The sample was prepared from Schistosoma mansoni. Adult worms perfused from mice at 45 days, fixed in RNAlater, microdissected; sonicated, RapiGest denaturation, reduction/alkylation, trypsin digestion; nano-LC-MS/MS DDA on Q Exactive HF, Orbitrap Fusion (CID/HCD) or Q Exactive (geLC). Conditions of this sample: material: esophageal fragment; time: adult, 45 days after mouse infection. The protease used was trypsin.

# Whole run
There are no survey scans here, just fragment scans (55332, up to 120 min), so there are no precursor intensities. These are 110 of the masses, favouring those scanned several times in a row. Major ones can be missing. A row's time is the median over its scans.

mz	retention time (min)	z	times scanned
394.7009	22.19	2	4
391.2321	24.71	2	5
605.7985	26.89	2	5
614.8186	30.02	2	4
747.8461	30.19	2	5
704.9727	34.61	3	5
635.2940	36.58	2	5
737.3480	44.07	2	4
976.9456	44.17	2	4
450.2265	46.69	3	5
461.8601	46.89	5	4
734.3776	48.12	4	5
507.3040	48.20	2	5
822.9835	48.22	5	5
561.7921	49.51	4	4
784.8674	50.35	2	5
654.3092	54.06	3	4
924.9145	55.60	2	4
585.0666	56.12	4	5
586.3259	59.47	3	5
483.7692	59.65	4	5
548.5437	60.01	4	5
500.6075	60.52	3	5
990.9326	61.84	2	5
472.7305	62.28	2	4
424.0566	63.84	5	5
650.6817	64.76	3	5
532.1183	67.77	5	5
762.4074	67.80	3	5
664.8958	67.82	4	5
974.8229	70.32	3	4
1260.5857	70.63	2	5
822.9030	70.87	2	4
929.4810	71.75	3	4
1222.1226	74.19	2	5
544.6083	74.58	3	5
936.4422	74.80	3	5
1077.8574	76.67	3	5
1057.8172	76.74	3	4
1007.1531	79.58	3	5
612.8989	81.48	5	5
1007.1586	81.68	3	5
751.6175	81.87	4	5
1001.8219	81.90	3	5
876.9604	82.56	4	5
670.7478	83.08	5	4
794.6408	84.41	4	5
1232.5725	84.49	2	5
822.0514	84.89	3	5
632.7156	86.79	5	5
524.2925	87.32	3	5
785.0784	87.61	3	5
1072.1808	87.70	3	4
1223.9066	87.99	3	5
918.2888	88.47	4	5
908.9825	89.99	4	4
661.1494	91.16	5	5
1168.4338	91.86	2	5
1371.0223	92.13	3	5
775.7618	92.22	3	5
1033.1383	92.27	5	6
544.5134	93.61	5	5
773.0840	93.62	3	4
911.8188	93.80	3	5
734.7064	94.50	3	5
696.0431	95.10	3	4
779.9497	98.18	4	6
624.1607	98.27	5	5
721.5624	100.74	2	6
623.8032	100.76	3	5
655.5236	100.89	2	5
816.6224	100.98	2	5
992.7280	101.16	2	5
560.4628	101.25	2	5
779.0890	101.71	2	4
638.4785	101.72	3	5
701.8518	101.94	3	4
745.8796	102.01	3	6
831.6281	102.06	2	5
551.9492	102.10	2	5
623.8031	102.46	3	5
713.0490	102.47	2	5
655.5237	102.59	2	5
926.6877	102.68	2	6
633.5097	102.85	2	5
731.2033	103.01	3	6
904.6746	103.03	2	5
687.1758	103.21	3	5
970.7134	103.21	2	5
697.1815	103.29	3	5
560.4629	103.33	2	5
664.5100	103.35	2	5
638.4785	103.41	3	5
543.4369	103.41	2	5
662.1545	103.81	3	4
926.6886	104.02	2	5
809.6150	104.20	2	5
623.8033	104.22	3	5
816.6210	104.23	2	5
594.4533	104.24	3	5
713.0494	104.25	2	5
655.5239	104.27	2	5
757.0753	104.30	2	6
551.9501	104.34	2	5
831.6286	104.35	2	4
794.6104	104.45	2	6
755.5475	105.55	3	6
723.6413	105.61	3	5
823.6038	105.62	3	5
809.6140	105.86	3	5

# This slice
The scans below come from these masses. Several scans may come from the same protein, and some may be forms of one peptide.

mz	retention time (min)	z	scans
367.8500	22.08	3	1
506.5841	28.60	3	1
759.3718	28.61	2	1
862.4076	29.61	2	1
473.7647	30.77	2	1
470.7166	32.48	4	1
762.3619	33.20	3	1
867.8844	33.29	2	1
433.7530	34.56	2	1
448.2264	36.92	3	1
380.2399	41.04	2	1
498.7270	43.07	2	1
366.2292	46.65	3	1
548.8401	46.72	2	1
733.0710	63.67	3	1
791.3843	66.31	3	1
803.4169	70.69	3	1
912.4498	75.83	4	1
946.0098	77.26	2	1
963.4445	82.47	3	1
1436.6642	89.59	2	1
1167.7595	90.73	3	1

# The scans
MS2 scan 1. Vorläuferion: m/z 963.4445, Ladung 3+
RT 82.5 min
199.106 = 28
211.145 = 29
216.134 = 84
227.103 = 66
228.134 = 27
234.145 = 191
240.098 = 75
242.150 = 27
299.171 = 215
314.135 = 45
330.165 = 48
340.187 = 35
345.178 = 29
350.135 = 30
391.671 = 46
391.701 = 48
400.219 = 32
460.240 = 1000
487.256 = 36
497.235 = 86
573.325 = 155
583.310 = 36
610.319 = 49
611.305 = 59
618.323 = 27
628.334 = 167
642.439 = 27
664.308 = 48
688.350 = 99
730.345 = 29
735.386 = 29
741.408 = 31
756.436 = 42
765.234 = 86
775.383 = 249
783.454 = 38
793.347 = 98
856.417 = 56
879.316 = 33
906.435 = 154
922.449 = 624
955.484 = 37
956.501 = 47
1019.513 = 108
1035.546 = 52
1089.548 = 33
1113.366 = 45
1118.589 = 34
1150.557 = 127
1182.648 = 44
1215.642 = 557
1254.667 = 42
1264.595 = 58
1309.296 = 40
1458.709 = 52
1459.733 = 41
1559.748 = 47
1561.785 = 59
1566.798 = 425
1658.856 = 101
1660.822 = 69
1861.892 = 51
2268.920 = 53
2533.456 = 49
Fragment ions: 234.15 [y2] | 460.24 [y4] | 573.33 [y5] | 688.35 [y6] | 775.38 [y7] | 922.45 [y8] | 1035.55 [y9] | 1150.56 [y10] | 1264.60 [y11] | 299.17 [b3] | 400.22 [b4] | 628.33 [b6] | 741.41 [b7] | 1089.55 [b10] | 216.13 [y2-18] | 345.18 [y3-18] | 497.24 [b5-18] | 610.32 [b6-18] | 611.31 [b6-17] | 199.11 [int(PE-28)] | 211.15 [int(LP)] | 227.10 [int(PE)] | 242.15 [int(IQ)] | 314.14 [int(PES)] | 330.17 [int(LTD)] | 340.19 [int(LPE)] | 350.14 [int(FSD)]
Best match: NALTDLIQGYSGDM[Oxidation]ENDIFSDLPESK
Est. probability: 99%
Other possibilities: none in contention

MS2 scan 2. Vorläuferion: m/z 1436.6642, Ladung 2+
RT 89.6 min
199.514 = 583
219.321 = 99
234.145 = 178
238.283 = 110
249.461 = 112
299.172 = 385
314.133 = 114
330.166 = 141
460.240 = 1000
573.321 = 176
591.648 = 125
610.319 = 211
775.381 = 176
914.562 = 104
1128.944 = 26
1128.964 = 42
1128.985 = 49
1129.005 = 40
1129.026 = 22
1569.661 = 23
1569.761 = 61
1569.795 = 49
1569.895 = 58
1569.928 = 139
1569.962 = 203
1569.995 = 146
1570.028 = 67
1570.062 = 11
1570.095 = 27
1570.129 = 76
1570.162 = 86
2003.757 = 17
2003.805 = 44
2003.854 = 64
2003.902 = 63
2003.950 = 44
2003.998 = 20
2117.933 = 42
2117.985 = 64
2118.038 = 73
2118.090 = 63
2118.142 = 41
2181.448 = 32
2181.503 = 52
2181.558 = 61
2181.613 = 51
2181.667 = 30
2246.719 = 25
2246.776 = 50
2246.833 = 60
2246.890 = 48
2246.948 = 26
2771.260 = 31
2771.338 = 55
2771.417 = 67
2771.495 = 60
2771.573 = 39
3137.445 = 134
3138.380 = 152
Relative to scan 1, this peptide measures about 16.00 Da lighter. Shared peaks include scan 1's b3, y2, y4, y5 and y7.
Fragment ions: 234.15 [y2] | 460.24 [y4] | 573.32 [y5] | 775.38 [y7] | 2003.85 [y18] | 299.17 [b3] | 610.32 [b6-18] | 314.13 [int(PES)] | 330.17 [int(LTD)]
Best match: NALTDLIQGYSGDMENDIFSDLPESK
Est. probability: 60%
Other possibilities: other - 40%

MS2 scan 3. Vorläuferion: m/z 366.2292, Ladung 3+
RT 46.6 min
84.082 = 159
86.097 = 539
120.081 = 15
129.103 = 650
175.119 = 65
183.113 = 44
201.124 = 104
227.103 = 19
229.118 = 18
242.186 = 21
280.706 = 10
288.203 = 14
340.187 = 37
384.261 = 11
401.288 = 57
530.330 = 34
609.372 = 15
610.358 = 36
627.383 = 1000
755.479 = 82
Fragment ions: 175.12 [y1] | 288.20 [y2] | 401.29 [y3] | 530.33 [y4] | 627.38 [y5] | 755.48 [y6] | 229.12 [b2] | 384.26 [y3-17] | 609.37 [y5-18] | 610.36 [y5-17] | 340.19 [b6-17^2] | 201.12 [a2] | 227.10 [int(PE)] | 242.19 [int(LK)] | 84.08 [immonium K-17] | 86.10 [immonium L/I]
Best match: LDLKPELLR
Est. probability: 99%
Other possibilities: none in contention

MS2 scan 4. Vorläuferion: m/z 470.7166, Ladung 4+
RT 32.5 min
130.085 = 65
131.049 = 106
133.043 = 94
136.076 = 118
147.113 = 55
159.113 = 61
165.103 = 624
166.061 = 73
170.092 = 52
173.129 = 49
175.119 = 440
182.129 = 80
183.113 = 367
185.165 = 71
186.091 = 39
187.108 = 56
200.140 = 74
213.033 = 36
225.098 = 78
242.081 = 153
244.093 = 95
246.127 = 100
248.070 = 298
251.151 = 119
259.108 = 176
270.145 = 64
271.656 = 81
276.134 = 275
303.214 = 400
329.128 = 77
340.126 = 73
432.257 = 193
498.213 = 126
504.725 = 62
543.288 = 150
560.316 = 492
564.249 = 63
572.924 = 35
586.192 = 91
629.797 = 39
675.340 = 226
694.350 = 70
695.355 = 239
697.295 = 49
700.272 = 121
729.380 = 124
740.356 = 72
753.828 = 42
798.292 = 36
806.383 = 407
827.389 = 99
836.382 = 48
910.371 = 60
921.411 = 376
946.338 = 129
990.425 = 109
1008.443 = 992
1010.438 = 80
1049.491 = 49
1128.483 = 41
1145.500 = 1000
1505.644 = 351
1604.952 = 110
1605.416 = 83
Fragment ions: 175.12 [y1] | 303.21 [y2] | 432.26 [y3] | 560.32 [y4] | 675.34 [y5] | 806.38 [y6] | 921.41 [y7] | 1008.44 [y8] | 504.73 [y8^2] | 1145.50 [y9] | 629.80 [y10^2] | 1505.64 [y12] | 276.13 [b2] | 543.29 [y4-17] | 271.66 [y4-18^2] | 990.43 [y8-18] | 1128.48 [y9-17] | 564.25 [y9-18^2] | 259.11 [b2-17] | 159.11 [int(VS-28)] | 187.11 [int(VS)] | 225.10 [int(HS)] | 244.09 [int(DQ)] | 248.07 [int(SC[Carbamidomethyl])] | 251.15 [int(IH)] | 340.13 [int(HSD)] | 498.21 [int(SC[Carbamidomethyl]IH)] | 133.04 [immonium C(cam)]
Best match: FQVSC[Carbamidomethyl]IHSDMDQEKR
Est. probability: 99%
Other possibilities: none in contention

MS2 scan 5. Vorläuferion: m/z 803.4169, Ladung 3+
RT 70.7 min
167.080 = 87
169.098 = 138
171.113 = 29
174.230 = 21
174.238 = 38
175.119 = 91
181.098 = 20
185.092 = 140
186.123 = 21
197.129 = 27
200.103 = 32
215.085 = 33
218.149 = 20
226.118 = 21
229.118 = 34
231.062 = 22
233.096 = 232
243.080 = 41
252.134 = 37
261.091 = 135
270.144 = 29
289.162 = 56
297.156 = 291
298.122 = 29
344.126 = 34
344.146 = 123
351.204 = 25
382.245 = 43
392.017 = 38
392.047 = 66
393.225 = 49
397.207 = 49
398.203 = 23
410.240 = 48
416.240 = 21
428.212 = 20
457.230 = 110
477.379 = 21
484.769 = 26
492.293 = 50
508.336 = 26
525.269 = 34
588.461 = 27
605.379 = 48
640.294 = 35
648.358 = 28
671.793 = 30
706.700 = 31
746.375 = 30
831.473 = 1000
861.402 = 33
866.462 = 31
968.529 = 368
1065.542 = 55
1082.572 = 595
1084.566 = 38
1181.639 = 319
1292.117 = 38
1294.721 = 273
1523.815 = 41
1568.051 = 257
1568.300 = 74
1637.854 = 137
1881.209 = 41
Fragment ions: 175.12 [y1] | 393.23 [y3] | 492.29 [y4] | 605.38 [y5] | 831.47 [y7] | 416.24 [y7^2] | 968.53 [y8] | 484.77 [y8^2] | 1082.57 [y9] | 1181.64 [y10] | 1294.72 [y11] | 1637.85 [y14] | 261.09 [b2] | 1065.54 [y9-17] | 243.08 [b2-18] | 344.13 [b3-18] | 233.10 [a2] | 169.10 [int(PA)] | 200.10 [int(AQ)] | 229.12 [int(ID)] | 231.06 [int(DD)] | 252.13 [int(TPA-18)] | 270.14 [int(TPA)] | 297.16 [int(PAQ)] | 344.15 [int(IDD)] | 398.20 [int(TPAQ)] | 410.24 [int(PAQI)] | 428.21 [int(AQID)] | 457.23 [int(IDDI)] | 525.27 [int(PAQID)] | 640.29 [int(PAQIDD)]
Best match: EMTPAQIDDILVNHPEIVFAR
Est. probability: 99%
Other possibilities: none in contention

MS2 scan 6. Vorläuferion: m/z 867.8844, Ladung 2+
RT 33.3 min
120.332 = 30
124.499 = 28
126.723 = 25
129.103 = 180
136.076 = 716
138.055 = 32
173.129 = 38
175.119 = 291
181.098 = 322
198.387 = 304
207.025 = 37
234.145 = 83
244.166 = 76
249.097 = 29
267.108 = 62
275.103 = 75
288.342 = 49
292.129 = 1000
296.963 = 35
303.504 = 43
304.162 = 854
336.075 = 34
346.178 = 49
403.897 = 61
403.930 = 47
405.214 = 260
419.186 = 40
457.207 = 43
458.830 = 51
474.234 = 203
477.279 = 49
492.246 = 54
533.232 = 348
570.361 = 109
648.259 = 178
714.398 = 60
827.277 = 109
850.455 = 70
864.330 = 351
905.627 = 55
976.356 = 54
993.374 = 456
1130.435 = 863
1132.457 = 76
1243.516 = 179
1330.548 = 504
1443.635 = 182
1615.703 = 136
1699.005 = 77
Fragment ions: 175.12 [y1] | 304.16 [y2] | 419.19 [y3] | 533.23 [y4] | 648.26 [y5] | 864.33 [y7] | 993.37 [y8] | 1130.44 [y9] | 1243.52 [y10] | 1330.55 [y11] | 1443.64 [y12] | 292.13 [b2] | 405.21 [b3] | 492.25 [b4] | 976.36 [y8-17] | 275.10 [b2-17] | 474.23 [b4-18] | 249.10 [int(HE-18)] | 267.11 [int(HE)] | 136.08 [immonium Y]
Best match: YQLSIHETDDNDER
Est. probability: 99%
Other possibilities: none in contention

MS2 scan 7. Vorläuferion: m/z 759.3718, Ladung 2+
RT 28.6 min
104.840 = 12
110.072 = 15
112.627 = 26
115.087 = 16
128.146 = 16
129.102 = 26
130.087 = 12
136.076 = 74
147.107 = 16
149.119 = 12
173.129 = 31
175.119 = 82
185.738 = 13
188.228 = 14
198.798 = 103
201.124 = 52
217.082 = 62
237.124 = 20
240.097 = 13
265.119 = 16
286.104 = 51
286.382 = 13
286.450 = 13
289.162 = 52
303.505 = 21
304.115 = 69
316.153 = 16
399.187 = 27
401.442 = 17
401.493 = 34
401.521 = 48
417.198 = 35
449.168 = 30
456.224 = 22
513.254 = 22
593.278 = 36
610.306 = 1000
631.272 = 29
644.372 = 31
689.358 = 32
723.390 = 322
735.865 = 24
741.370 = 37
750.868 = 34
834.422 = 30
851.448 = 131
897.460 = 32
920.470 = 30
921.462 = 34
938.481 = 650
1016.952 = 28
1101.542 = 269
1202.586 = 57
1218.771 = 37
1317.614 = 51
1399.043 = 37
Fragment ions: 175.12 [y1] | 289.16 [y2] | 513.25 [y4] | 610.31 [y5] | 723.39 [y6] | 851.45 [y7] | 938.48 [y8] | 1101.54 [y9] | 1202.59 [y10] | 1317.61 [y11] | 201.12 [b2] | 316.15 [b3] | 417.20 [b4] | 593.28 [y5-17] | 834.42 [y7-17] | 920.47 [y8-18] | 921.46 [y8-17] | 399.19 [b4-18] | 173.13 [a2] | 217.08 [int(DT)] | 237.12 [int(TY-28)] | 265.12 [int(TY)] | 286.10 [int(SDT-18)] | 304.12 [int(SDT)] | 110.07 [immonium H] | 136.08 [immonium Y]
Best match: LSDTYSQLPSHNR
Est. probability: 99%
Other possibilities: none in contention

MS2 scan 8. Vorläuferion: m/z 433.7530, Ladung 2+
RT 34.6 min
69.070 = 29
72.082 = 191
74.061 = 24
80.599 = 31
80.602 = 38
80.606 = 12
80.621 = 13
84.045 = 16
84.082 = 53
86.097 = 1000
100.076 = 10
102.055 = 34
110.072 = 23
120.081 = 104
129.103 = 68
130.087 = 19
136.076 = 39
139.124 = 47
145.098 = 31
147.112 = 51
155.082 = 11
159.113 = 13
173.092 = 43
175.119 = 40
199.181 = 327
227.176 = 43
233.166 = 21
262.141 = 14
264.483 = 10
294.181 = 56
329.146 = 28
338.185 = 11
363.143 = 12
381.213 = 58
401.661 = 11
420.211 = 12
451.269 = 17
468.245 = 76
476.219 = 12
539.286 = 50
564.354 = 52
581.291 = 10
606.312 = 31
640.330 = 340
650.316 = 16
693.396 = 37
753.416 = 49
Fragment ions: 147.11 [y1] | 294.18 [y2] | 381.21 [y3] | 468.25 [y4] | 539.29 [y5] | 640.33 [y6] | 753.42 [y7] | 227.18 [b2] | 129.10 [y1-18] | 130.09 [y1-17] | 199.18 [a2] | 145.10 [int(TA-28)] | 155.08 [int(TA-18)] | 173.09 [int(TA)] | 74.06 [immonium T] | 84.08 [immonium K-17] | 86.10 [immonium L/I] | 120.08 [immonium F]
Best match: IITASSFK
Est. probability: 99%
Other possibilities: none in contention

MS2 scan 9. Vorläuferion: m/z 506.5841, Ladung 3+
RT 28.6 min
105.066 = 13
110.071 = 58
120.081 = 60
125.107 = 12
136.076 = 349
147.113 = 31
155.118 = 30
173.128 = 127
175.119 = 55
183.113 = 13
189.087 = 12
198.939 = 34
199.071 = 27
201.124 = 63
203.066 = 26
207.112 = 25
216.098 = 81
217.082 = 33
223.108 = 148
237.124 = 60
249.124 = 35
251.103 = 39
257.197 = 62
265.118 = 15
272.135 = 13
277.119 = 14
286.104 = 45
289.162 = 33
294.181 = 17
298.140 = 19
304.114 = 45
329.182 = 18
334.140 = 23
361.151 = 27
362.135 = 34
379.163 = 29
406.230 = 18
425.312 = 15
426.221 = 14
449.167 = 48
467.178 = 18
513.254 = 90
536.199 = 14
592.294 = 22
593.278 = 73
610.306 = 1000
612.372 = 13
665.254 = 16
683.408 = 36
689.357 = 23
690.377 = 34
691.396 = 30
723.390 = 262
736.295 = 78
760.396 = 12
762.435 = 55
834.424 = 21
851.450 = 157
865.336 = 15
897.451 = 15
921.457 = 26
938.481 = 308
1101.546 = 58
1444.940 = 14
The same neutral mass as scan 7, at another charge and at about the same time. Recurring here: that scan's y1, y2, y4, y5, y6, y7, y8 and y9.
Fragment ions: 175.12 [y1] | 289.16 [y2] | 426.22 [y3] | 513.25 [y4] | 610.31 [y5] | 723.39 [y6] | 851.45 [y7] | 938.48 [y8] | 1101.55 [y9] | 201.12 [b2] | 272.14 [y2-17] | 592.29 [y5-18] | 593.28 [y5-17] | 834.42 [y7-17] | 921.46 [y8-17] | 183.11 [b2-18] | 298.14 [b3-18] | 173.13 [a2] | 189.09 [int(DT-28)] | 199.07 [int(DT-18)] | 203.07 [int(SD)] | 216.10 [int(SQ)] | 217.08 [int(DT)] | 223.11 [int(YS-28)] | 237.12 [int(TY-28)] | 251.10 [int(YS)] | 265.12 [int(TY)] | 286.10 [int(SDT-18)] | 304.11 [int(SDT)] | 361.15 [int(YSQ-18)] | 379.16 [int(YSQ)] | 467.18 [int(SDTY)] | 110.07 [immonium H] | 136.08 [immonium Y]
Best match: LSDTYSQLPSHNR
Est. probability: 99%
Other possibilities: none in contention
Likely also present: KAEIGIAM[Oxidation]GSGTAVAK/3 at m/z 507.28, with 147.11 [y1] | 329.18 [b3] | 612.37 [b6] | 683.41 [b7] | 690.38 [y8]

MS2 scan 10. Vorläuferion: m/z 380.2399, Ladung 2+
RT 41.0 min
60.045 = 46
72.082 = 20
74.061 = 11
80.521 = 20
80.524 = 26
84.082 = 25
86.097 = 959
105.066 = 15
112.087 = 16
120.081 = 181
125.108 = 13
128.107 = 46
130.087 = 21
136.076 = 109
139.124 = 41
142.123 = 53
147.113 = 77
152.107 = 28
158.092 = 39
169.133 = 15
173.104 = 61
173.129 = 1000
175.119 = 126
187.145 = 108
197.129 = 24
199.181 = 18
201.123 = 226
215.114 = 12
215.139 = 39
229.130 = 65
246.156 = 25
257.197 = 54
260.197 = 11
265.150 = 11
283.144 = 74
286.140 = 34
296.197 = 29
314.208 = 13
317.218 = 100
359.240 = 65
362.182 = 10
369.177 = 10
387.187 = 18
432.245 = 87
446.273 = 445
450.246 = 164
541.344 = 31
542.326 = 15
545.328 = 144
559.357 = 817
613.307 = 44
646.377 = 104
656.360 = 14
Fragment ions: 175.12 [y1] | 246.16 [y2] | 359.24 [y3] | 446.27 [y4] | 559.36 [y5] | 201.12 [b2] | 314.21 [b3] | 158.09 [y1-17] | 229.13 [y2-17] | 541.34 [y5-18] | 542.33 [y5-17] | 296.20 [b3-18] | 60.05 [a1] | 173.13 [a2] | 86.10 [immonium L/I] | 112.09 [immonium R-17]
Best match: SILSIAR
Est. probability: 85%
Other possibilities: other - 15%

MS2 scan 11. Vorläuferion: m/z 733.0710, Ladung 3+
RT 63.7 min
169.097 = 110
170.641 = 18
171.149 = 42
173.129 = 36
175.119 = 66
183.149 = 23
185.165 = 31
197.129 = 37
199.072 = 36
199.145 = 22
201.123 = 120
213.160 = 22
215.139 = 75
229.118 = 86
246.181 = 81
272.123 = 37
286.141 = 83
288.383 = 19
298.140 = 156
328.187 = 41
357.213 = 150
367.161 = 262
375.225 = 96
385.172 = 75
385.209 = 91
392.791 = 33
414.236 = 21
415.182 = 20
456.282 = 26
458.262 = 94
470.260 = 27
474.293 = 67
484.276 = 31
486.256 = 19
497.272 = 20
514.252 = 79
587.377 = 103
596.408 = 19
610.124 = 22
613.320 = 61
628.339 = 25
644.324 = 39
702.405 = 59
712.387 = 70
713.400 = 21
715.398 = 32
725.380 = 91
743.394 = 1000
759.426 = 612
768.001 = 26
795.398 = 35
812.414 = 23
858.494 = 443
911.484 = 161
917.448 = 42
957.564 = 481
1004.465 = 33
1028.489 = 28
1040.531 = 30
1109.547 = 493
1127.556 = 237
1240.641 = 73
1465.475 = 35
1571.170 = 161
Fragment ions: 246.18 [y2] | 375.23 [y3] | 474.29 [y4] | 587.38 [y5] | 702.41 [y6] | 759.43 [y7] | 858.49 [y8] | 957.56 [y9] | 286.14 [b3] | 414.24 [b4] | 644.32 [b6] | 743.39 [b7] | 911.48 [b9] | 1040.53 [b10] | 1127.56 [b11] | 1240.64 [b12] | 357.21 [y3-18] | 456.28 [y4-18] | 497.27 [b5-18] | 725.38 [b7-18] | 1109.55 [b11-18] | 715.40 [a7] | 169.10 [int(PA)] | 171.15 [int(VV-28)] | 173.13 [int(SI-28)] | 185.17 [int(IV-28)] | 197.13 [int(VP)] | 199.15 [int(VV)] | 201.12 [int(SI)] | 213.16 [int(IV)] | 229.12 [int(EV)] | 272.12 [int(VGD)] | 298.14 [int(PAE)] | 328.19 [int(DIV)] | 385.17 [int(PAES)] | 385.21 [int(VGDI)] | 458.26 [int(KTEV)]
Best match: DGLKTEVPAESIVVGDIVEVK
Est. probability: 99%
Other possibilities: none in contention

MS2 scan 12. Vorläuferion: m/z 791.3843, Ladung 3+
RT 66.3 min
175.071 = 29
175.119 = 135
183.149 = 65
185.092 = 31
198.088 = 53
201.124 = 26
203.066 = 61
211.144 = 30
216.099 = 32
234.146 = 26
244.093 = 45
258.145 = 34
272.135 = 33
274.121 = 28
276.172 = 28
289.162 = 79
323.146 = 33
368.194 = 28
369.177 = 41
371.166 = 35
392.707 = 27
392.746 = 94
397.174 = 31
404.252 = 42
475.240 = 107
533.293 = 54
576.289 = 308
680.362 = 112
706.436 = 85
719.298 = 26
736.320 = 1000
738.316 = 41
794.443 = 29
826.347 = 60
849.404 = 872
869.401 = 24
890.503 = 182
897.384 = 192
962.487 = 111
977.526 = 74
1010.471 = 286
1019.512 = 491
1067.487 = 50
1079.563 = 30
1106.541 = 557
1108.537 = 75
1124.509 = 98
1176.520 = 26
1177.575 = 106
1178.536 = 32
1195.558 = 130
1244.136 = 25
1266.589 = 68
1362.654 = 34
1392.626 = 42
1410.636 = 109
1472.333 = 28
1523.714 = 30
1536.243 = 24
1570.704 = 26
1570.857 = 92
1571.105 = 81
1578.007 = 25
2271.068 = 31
Fragment ions: 175.12 [y1] | 289.16 [y2] | 475.24 [y3] | 576.29 [y4] | 736.32 [y5] | 849.40 [y6] | 962.49 [y7] | 1019.51 [y8] | 1106.54 [y9] | 1177.58 [y10] | 1362.65 [y13] | 203.07 [b2] | 826.35 [b7] | 897.38 [b8] | 1010.47 [b9] | 1067.49 [b10] | 1124.51 [b11] | 1195.56 [b12] | 1266.59 [b13] | 1410.64 [b15] | 1523.71 [b16] | 272.14 [y2-17] | 719.30 [y5-17] | 1392.63 [b15-18] | 175.07 [a2] | 198.09 [int(ASG-18)] | 216.10 [int(ASG)] | 258.15 [int(SGL)] | 274.12 [int(SW)] | 323.15 [int(NHA)]
Best match: SDSWVNHALGGAASGLIC[Carbamidomethyl]TWNR
Est. probability: 90%
Other possibilities: none in contention

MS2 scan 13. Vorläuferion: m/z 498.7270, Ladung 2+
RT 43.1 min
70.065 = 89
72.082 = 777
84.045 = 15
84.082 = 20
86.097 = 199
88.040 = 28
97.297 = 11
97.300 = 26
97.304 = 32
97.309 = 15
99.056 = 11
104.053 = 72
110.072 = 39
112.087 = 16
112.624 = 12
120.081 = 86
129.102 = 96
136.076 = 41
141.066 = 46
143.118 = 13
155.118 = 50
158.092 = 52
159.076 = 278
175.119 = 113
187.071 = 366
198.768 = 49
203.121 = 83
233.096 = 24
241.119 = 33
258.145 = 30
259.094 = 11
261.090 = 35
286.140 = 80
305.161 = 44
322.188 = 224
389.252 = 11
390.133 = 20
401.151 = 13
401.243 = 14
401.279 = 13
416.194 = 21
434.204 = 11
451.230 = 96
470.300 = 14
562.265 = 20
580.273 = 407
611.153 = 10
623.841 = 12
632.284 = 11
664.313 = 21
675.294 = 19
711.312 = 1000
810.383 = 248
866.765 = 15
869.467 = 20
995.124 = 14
Fragment ions: 175.12 [y1] | 322.19 [y2] | 451.23 [y3] | 580.27 [y4] | 711.31 [y5] | 810.38 [y6] | 187.07 [b2] | 286.14 [b3] | 158.09 [y1-17] | 305.16 [y2-17] | 434.20 [y3-17] | 562.27 [y4-18] | 88.04 [a1] | 159.08 [a2] | 258.15 [a3] | 233.10 [int(ME-28)] | 259.09 [int(EE)] | 261.09 [int(ME)] | 390.13 [int(MEE)] | 72.08 [immonium V] | 84.05 [immonium E-18] | 104.05 [immonium M] | 112.09 [immonium R-17] | 120.08 [immonium F]
Best match: DAVMEEFR
Est. probability: 99%
Other possibilities: none in contention

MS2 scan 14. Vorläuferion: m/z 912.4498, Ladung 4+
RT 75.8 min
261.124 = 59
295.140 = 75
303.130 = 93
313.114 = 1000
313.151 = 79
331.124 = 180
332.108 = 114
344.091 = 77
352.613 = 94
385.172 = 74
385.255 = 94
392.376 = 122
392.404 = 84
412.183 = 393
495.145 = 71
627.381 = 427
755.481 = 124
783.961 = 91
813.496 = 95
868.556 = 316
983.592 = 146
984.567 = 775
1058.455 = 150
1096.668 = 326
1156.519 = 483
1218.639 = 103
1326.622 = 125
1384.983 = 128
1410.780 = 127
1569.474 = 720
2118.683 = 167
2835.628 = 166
Fragment ions: 627.38 [y5] | 755.48 [y6] | 868.56 [y7] | 983.59 [y8] | 1096.67 [y9] | 331.12 [b3] | 313.11 [b3-18] | 412.18 [b4-18] | 303.13 [a3] | 332.11 [int(EDS)]
Best match: [Acetyl]-SNSVEDSEIETNYHEVVDGFEKLDLKPELLR
Est. probability: 60%
Other possibilities: other - 40%

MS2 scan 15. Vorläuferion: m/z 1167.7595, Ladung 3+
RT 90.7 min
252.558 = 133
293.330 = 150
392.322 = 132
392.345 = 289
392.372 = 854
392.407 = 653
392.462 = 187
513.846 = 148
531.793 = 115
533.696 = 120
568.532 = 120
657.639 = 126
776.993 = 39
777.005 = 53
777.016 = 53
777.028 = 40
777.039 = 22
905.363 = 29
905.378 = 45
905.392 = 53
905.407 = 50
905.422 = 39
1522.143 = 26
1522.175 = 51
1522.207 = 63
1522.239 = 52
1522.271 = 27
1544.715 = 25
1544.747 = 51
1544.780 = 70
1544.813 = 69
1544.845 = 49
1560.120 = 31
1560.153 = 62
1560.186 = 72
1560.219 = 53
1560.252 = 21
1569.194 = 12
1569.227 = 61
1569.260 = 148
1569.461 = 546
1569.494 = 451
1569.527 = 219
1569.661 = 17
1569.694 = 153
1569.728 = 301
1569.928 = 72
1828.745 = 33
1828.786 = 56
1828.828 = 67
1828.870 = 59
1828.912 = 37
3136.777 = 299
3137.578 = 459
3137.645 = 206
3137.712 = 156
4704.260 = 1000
Fragment ions: no assignments
Best match: none found

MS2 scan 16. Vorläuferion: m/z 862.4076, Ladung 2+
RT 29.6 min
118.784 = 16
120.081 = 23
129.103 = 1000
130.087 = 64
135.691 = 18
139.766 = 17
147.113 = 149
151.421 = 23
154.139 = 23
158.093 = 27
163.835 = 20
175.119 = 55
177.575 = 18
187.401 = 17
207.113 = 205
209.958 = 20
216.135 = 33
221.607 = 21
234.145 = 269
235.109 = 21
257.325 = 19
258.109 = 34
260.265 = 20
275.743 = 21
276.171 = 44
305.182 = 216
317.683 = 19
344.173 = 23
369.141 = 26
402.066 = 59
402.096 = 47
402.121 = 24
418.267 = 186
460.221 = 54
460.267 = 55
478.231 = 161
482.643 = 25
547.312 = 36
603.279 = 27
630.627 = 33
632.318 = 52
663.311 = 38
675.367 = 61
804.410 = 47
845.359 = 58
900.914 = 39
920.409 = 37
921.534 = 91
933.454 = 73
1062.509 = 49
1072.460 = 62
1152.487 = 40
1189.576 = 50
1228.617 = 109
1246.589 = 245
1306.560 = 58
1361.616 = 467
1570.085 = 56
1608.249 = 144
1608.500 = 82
Fragment ions: 147.11 [y1] | 234.15 [y2] | 305.18 [y3] | 418.27 [y4] | 547.31 [y5] | 675.37 [y6] | 804.41 [y7] | 933.45 [y8] | 1189.58 [y10] | 1246.59 [y11] | 1361.62 [y12] | 235.11 [b2] | 478.23 [b4] | 663.31 [b6] | 920.41 [b8] | 1306.56 [b11] | 129.10 [y1-18] | 130.09 [y1-17] | 216.14 [y2-18] | 460.22 [b4-18] | 207.11 [a2] | 258.11 [int(QE)] | 276.17 [int(FK)] | 120.08 [immonium F]
Best match: SFKDGQQEEQELASK
Est. probability: 99%
Other possibilities: none in contention

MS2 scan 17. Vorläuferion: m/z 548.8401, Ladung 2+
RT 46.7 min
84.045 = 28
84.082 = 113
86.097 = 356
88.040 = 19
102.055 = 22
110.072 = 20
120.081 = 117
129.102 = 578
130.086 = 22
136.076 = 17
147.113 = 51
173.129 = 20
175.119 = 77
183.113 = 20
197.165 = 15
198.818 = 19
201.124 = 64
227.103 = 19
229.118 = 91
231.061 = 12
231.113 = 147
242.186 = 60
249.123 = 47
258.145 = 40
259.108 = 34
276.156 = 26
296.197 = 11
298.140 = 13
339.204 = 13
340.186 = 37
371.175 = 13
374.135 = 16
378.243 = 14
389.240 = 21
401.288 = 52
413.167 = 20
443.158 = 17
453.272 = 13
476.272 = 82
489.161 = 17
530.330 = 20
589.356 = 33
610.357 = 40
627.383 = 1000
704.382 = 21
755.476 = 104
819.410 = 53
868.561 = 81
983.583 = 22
The same neutral mass as scan 3, at another charge and at about the same time. The peaks in common include that scan's b2, y1, y3, y4, y5 and y6.
Fragment ions: 175.12 [y1] | 401.29 [y3] | 530.33 [y4] | 627.38 [y5] | 755.48 [y6] | 378.24 [y6^2] | 868.56 [y7] | 983.58 [y8] | 229.12 [b2] | 610.36 [y5-17] | 453.27 [b4-17] | 340.19 [b6-17^2] | 201.12 [a2] | 227.10 [int(PE)] | 242.19 [int(LK)] | 84.05 [immonium E-18] | 84.08 [immonium K-17] | 86.10 [immonium L/I] | 88.04 [immonium D] | 102.06 [immonium E]
Best match: LDLKPELLR
Est. probability: 99%
Other possibilities: none in contention
Likely also present: EFDDLSLEK/2 at m/z 548.26, with 147.11 [y1] | 276.16 [y2] | 389.24 [y3] | 476.27 [y4] | 589.36 [y5] | 704.38 [y6] | 819.41 [y7]

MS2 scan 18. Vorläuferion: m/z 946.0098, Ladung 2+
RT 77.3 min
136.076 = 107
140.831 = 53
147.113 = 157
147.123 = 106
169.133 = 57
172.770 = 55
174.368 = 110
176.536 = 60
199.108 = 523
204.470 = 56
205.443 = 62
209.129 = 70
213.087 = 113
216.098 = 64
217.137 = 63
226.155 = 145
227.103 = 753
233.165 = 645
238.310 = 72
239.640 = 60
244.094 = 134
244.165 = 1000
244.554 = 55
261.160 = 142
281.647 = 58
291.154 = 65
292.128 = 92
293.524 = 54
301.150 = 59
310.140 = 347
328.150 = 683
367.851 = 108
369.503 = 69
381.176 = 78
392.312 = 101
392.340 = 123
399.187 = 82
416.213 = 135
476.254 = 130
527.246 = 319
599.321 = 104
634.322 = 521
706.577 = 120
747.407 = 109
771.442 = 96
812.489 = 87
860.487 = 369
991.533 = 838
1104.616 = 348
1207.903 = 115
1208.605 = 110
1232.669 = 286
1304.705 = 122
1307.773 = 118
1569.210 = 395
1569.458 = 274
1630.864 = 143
Fragment ions: 147.11 [y1] | 244.17 [y2] | 476.25 [y4] | 634.32 [y6] | 747.41 [y7] | 860.49 [y8] | 991.53 [y9] | 1104.62 [y10] | 1232.67 [y11] | 1630.86 [y15] | 261.16 [b2] | 226.16 [y2-18] | 233.17 [a2] | 199.11 [int(PE-28)] | 227.10 [int(PE)] | 301.15 [int(TAQ)] | 310.14 [int(PET-18)] | 328.15 [int(PET)] | 399.19 [int(PETA)] | 527.25 [int(PETAQ)]
Best match: FLPETAQIMLLSATMPK
Est. probability: 99%
Other possibilities: none in contention

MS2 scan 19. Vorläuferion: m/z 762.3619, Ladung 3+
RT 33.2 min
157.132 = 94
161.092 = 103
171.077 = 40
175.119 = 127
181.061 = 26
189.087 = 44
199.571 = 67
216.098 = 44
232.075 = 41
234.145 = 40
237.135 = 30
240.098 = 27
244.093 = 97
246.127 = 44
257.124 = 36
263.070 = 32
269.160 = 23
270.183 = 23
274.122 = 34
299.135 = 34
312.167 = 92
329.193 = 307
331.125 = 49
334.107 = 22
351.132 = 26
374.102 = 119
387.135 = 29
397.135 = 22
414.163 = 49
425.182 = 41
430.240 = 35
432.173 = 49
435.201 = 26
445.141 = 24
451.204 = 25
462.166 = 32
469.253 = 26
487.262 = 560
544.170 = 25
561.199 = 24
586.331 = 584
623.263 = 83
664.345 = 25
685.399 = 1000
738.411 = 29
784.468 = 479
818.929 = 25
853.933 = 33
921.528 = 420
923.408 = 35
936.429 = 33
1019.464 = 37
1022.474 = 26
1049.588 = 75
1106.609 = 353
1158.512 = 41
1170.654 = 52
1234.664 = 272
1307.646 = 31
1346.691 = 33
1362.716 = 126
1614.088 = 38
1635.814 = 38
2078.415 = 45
Fragment ions: 175.12 [y1] | 329.19 [y3] | 430.24 [y4] | 487.26 [y5] | 586.33 [y6] | 685.40 [y7] | 784.47 [y8] | 921.53 [y9] | 1049.59 [y10] | 1106.61 [y11] | 1234.66 [y12] | 1362.72 [y13] | 738.41 [y14^2] | 189.09 [b2] | 432.17 [b4] | 312.17 [y3-17] | 469.25 [y5-18] | 171.08 [b2-18] | 299.14 [b3-18] | 414.16 [b4-18] | 561.20 [b5-18] | 161.09 [a2] | 216.10 [int(SQ)] | 232.08 [int(AC[Carbamidomethyl])] | 237.14 [int(HV)] | 244.09 [int(QD)] | 246.13 [int(C[Carbamidomethyl]L-28)] | 257.12 [int(QQ)] | 263.07 [int(DM[Oxidation])] | 274.12 [int(C[Carbamidomethyl]L)] | 331.13 [int(SQD)] | 334.11 [int(DM[Oxidation]A)] | 451.20 [int(QGQH)] | 462.17 [int(QDM[Oxidation]A)]
Best match: TSQDM[Oxidation]AC[Carbamidomethyl]LQQGQHVVVGTPGR
Est. probability: 99%
Other possibilities: none in contention

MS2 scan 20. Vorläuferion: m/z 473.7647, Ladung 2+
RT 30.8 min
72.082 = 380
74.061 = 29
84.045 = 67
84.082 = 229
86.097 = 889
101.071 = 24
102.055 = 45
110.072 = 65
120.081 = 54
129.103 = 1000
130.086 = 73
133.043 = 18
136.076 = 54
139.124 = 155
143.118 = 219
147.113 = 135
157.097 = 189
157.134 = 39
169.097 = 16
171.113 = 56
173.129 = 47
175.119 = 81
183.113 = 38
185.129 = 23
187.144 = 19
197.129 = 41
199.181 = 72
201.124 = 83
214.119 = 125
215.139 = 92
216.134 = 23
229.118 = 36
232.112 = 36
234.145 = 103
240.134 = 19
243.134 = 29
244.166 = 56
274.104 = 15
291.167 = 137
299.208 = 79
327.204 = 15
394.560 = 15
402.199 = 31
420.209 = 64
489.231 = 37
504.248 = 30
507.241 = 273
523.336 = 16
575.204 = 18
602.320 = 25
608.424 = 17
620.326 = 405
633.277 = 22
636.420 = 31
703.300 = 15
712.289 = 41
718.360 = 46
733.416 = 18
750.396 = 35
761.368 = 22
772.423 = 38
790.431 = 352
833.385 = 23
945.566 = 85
Fragment ions: 147.11 [y1] | 234.15 [y2] | 291.17 [y3] | 420.21 [y4] | 507.24 [y5] | 620.33 [y6] | 733.42 [y7] | 790.43 [y8] | 157.10 [b2] | 214.12 [b3] | 327.20 [b4] | 130.09 [y1-17] | 216.13 [y2-18] | 402.20 [y4-18] | 489.23 [y5-18] | 602.32 [y6-18] | 772.42 [y8-18] | 129.10 [a2] | 299.21 [a4] | 143.12 [int(GI-28)] | 171.11 [int(GI)] | 173.13 [int(IS-28)] | 183.11 [int(IS-18)] | 201.12 [int(IS)] | 274.10 [int(SEG)] | 72.08 [immonium V] | 84.05 [immonium E-18] | 84.08 [immonium K-17] | 86.10 [immonium L/I] | 102.06 [immonium E]
Best match: GVGIISEGSK
Est. probability: 99%
Other possibilities: none in contention

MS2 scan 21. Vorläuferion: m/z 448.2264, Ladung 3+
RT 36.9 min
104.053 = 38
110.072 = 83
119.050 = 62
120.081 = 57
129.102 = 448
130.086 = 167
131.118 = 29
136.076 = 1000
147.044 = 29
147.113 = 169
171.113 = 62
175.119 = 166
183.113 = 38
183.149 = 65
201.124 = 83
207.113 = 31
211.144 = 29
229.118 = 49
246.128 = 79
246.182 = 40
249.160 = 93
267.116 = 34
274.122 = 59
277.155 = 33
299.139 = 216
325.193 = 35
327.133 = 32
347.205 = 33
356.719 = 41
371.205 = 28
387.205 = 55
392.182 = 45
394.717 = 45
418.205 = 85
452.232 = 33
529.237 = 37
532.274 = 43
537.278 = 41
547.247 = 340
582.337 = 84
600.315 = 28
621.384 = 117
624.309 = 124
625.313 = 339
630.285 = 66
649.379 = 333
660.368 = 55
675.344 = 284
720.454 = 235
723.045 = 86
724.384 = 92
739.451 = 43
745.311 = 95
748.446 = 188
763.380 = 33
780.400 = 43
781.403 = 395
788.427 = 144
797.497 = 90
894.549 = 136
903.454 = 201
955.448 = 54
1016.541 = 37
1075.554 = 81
Fragment ions: 175.12 [y1] | 418.21 [y3] | 547.25 [y4] | 675.34 [y5] | 788.43 [y6] | 394.72 [y6^2] | 903.45 [y7] | 452.23 [y7^2] | 1016.54 [y8] | 327.13 [b2] | 529.24 [y4-18] | 299.14 [a2] | 392.18 [int(YLD)] | 136.08 [immonium Y]
Best match: YYLDLKENER
Est. probability: 99%
Other possibilities: none in contention

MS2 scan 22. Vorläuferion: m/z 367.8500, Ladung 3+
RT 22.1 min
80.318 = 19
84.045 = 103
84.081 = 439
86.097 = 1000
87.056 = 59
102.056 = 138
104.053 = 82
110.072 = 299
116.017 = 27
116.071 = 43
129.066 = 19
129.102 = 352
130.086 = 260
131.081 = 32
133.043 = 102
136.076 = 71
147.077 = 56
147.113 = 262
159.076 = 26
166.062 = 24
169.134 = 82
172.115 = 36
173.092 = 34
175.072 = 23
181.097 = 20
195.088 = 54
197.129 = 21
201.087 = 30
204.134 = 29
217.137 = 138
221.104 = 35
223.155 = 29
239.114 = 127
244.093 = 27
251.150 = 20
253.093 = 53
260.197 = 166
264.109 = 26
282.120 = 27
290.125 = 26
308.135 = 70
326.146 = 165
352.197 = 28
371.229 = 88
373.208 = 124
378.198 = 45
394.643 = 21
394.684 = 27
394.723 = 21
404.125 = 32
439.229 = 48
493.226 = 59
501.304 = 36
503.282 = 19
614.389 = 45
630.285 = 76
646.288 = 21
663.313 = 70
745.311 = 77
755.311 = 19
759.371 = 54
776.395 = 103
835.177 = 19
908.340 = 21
Fragment ions: 147.11 [y1] | 260.20 [y2] | 503.28 [y4] | 663.31 [y5] | 776.40 [y6] | 326.15 [b3] | 439.23 [b4] | 129.10 [y1-18] | 130.09 [y1-17] | 371.23 [y3-18] | 646.29 [y5-17] | 759.37 [y6-17] | 308.14 [b3-18] | 221.10 [int(TH-18)] | 223.16 [int(HI-28)] | 239.11 [int(TH)] | 244.09 [int(NE)] | 251.15 [int(HI)] | 352.20 [int(THI)] | 404.13 [int(C[Carbamidomethyl]NE)] | 84.05 [immonium E-18] | 84.08 [immonium K-17] | 86.10 [immonium L/I] | 87.06 [immonium N] | 102.06 [immonium E] | 110.07 [immonium H] | 133.04 [immonium C(cam)]
Best match: STHIC[Carbamidomethyl]NELK
Est. probability: 99%
Other possibilities: none in contention
Likely also present: IMLDHDSSGK/3 at m/z 368.18, with 204.13 [y2] | 378.20 [y4] | 493.23 [y5] | 630.29 [y6] | 745.31 [y7]

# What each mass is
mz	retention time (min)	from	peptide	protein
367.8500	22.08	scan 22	STHIC[Carbamidomethyl]NELK	RNA helicase (G4LXB6)
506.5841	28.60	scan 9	LSDTYSQLPSHNR	PUR-alpha
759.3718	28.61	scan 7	LSDTYSQLPSHNR	PUR-alpha
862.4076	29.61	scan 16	SFKDGQQEEQELASK	PUR-alpha
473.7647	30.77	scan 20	GVGIISEGSK	Sodium/potassium-transporting ATPase subunit alpha (G4VGA5)
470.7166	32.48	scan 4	FQVSC[Carbamidomethyl]IHSDMDQEKR	RNA helicase (G4LXB6)
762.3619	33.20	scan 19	TSQDM[Oxidation]AC[Carbamidomethyl]LQQGQHVVVGTPGR	RNA helicase (G4LXB6)
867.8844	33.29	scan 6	YQLSIHETDDNDER	Sodium/potassium-transporting ATPase subunit alpha (G4VGA5)
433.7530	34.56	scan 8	IITASSFK	Sodium/potassium-transporting ATPase subunit alpha (G4VGA5)
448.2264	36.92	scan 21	YYLDLKENER	PUR-alpha
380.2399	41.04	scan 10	SILSIAR	RNA helicase (G4LXB6)
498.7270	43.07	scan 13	DAVMEEFR	RNA helicase (G4LXB6)
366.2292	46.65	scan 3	LDLKPELLR	RNA helicase (G4LXB6)
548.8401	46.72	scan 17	LDLKPELLR	RNA helicase (G4LXB6)
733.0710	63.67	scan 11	DGLKTEVPAESIVVGDIVEVK	Sodium/potassium-transporting ATPase subunit alpha (G4VGA5)
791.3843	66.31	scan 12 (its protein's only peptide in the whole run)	SDSWVNHALGGAASGLIC[Carbamidomethyl]TWNR	Rhomboid domain-containing protein (A0A3Q0KRJ0) (rests on one peptide)
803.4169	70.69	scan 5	EMTPAQIDDILVNHPEIVFAR	Sodium/potassium-transporting ATPase subunit alpha (G4VGA5)
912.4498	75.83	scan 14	[Acetyl]-SNSVEDSEIETNYHEVVDGFEKLDLKPELLR (uncertain)	RNA helicase (G4LXB6), if the peptide is right
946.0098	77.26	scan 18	FLPETAQIMLLSATMPK	RNA helicase (G4LXB6)
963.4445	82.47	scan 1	NALTDLIQGYSGDM[Oxidation]ENDIFSDLPESK	PUR-alpha
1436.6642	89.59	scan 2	NALTDLIQGYSGDMENDIFSDLPESK (uncertain)	PUR-alpha, if the peptide is right
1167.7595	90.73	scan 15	unknown	-

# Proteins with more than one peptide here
- Scans 1, 7, 9, 16 and 21: 4 peptides of PUR-alpha-like protein (PUR-alpha, Q9NGC4). These scans cover residues 9-23, 76-88, 109-118 and 147-172 of its 267 residues. Scan 2 may belong here too.
- Scans 3, 4, 10, 13, 17, 18, 19 and 22: 7 peptides of RNA helicase (G4LXB6). These scans cover residues 24-32, 127-147, 188-211, 271-279 and 283-305 of its 392 residues. Scan 14 may belong here too.
- Scans 5, 6, 8, 11 and 20: 5 peptides of Sodium/potassium-transporting ATPase subunit alpha (G4VGA5). These scans cover residues 168-188, 199-206, 482-495, 623-632 and 665-685 of its 1016 residues.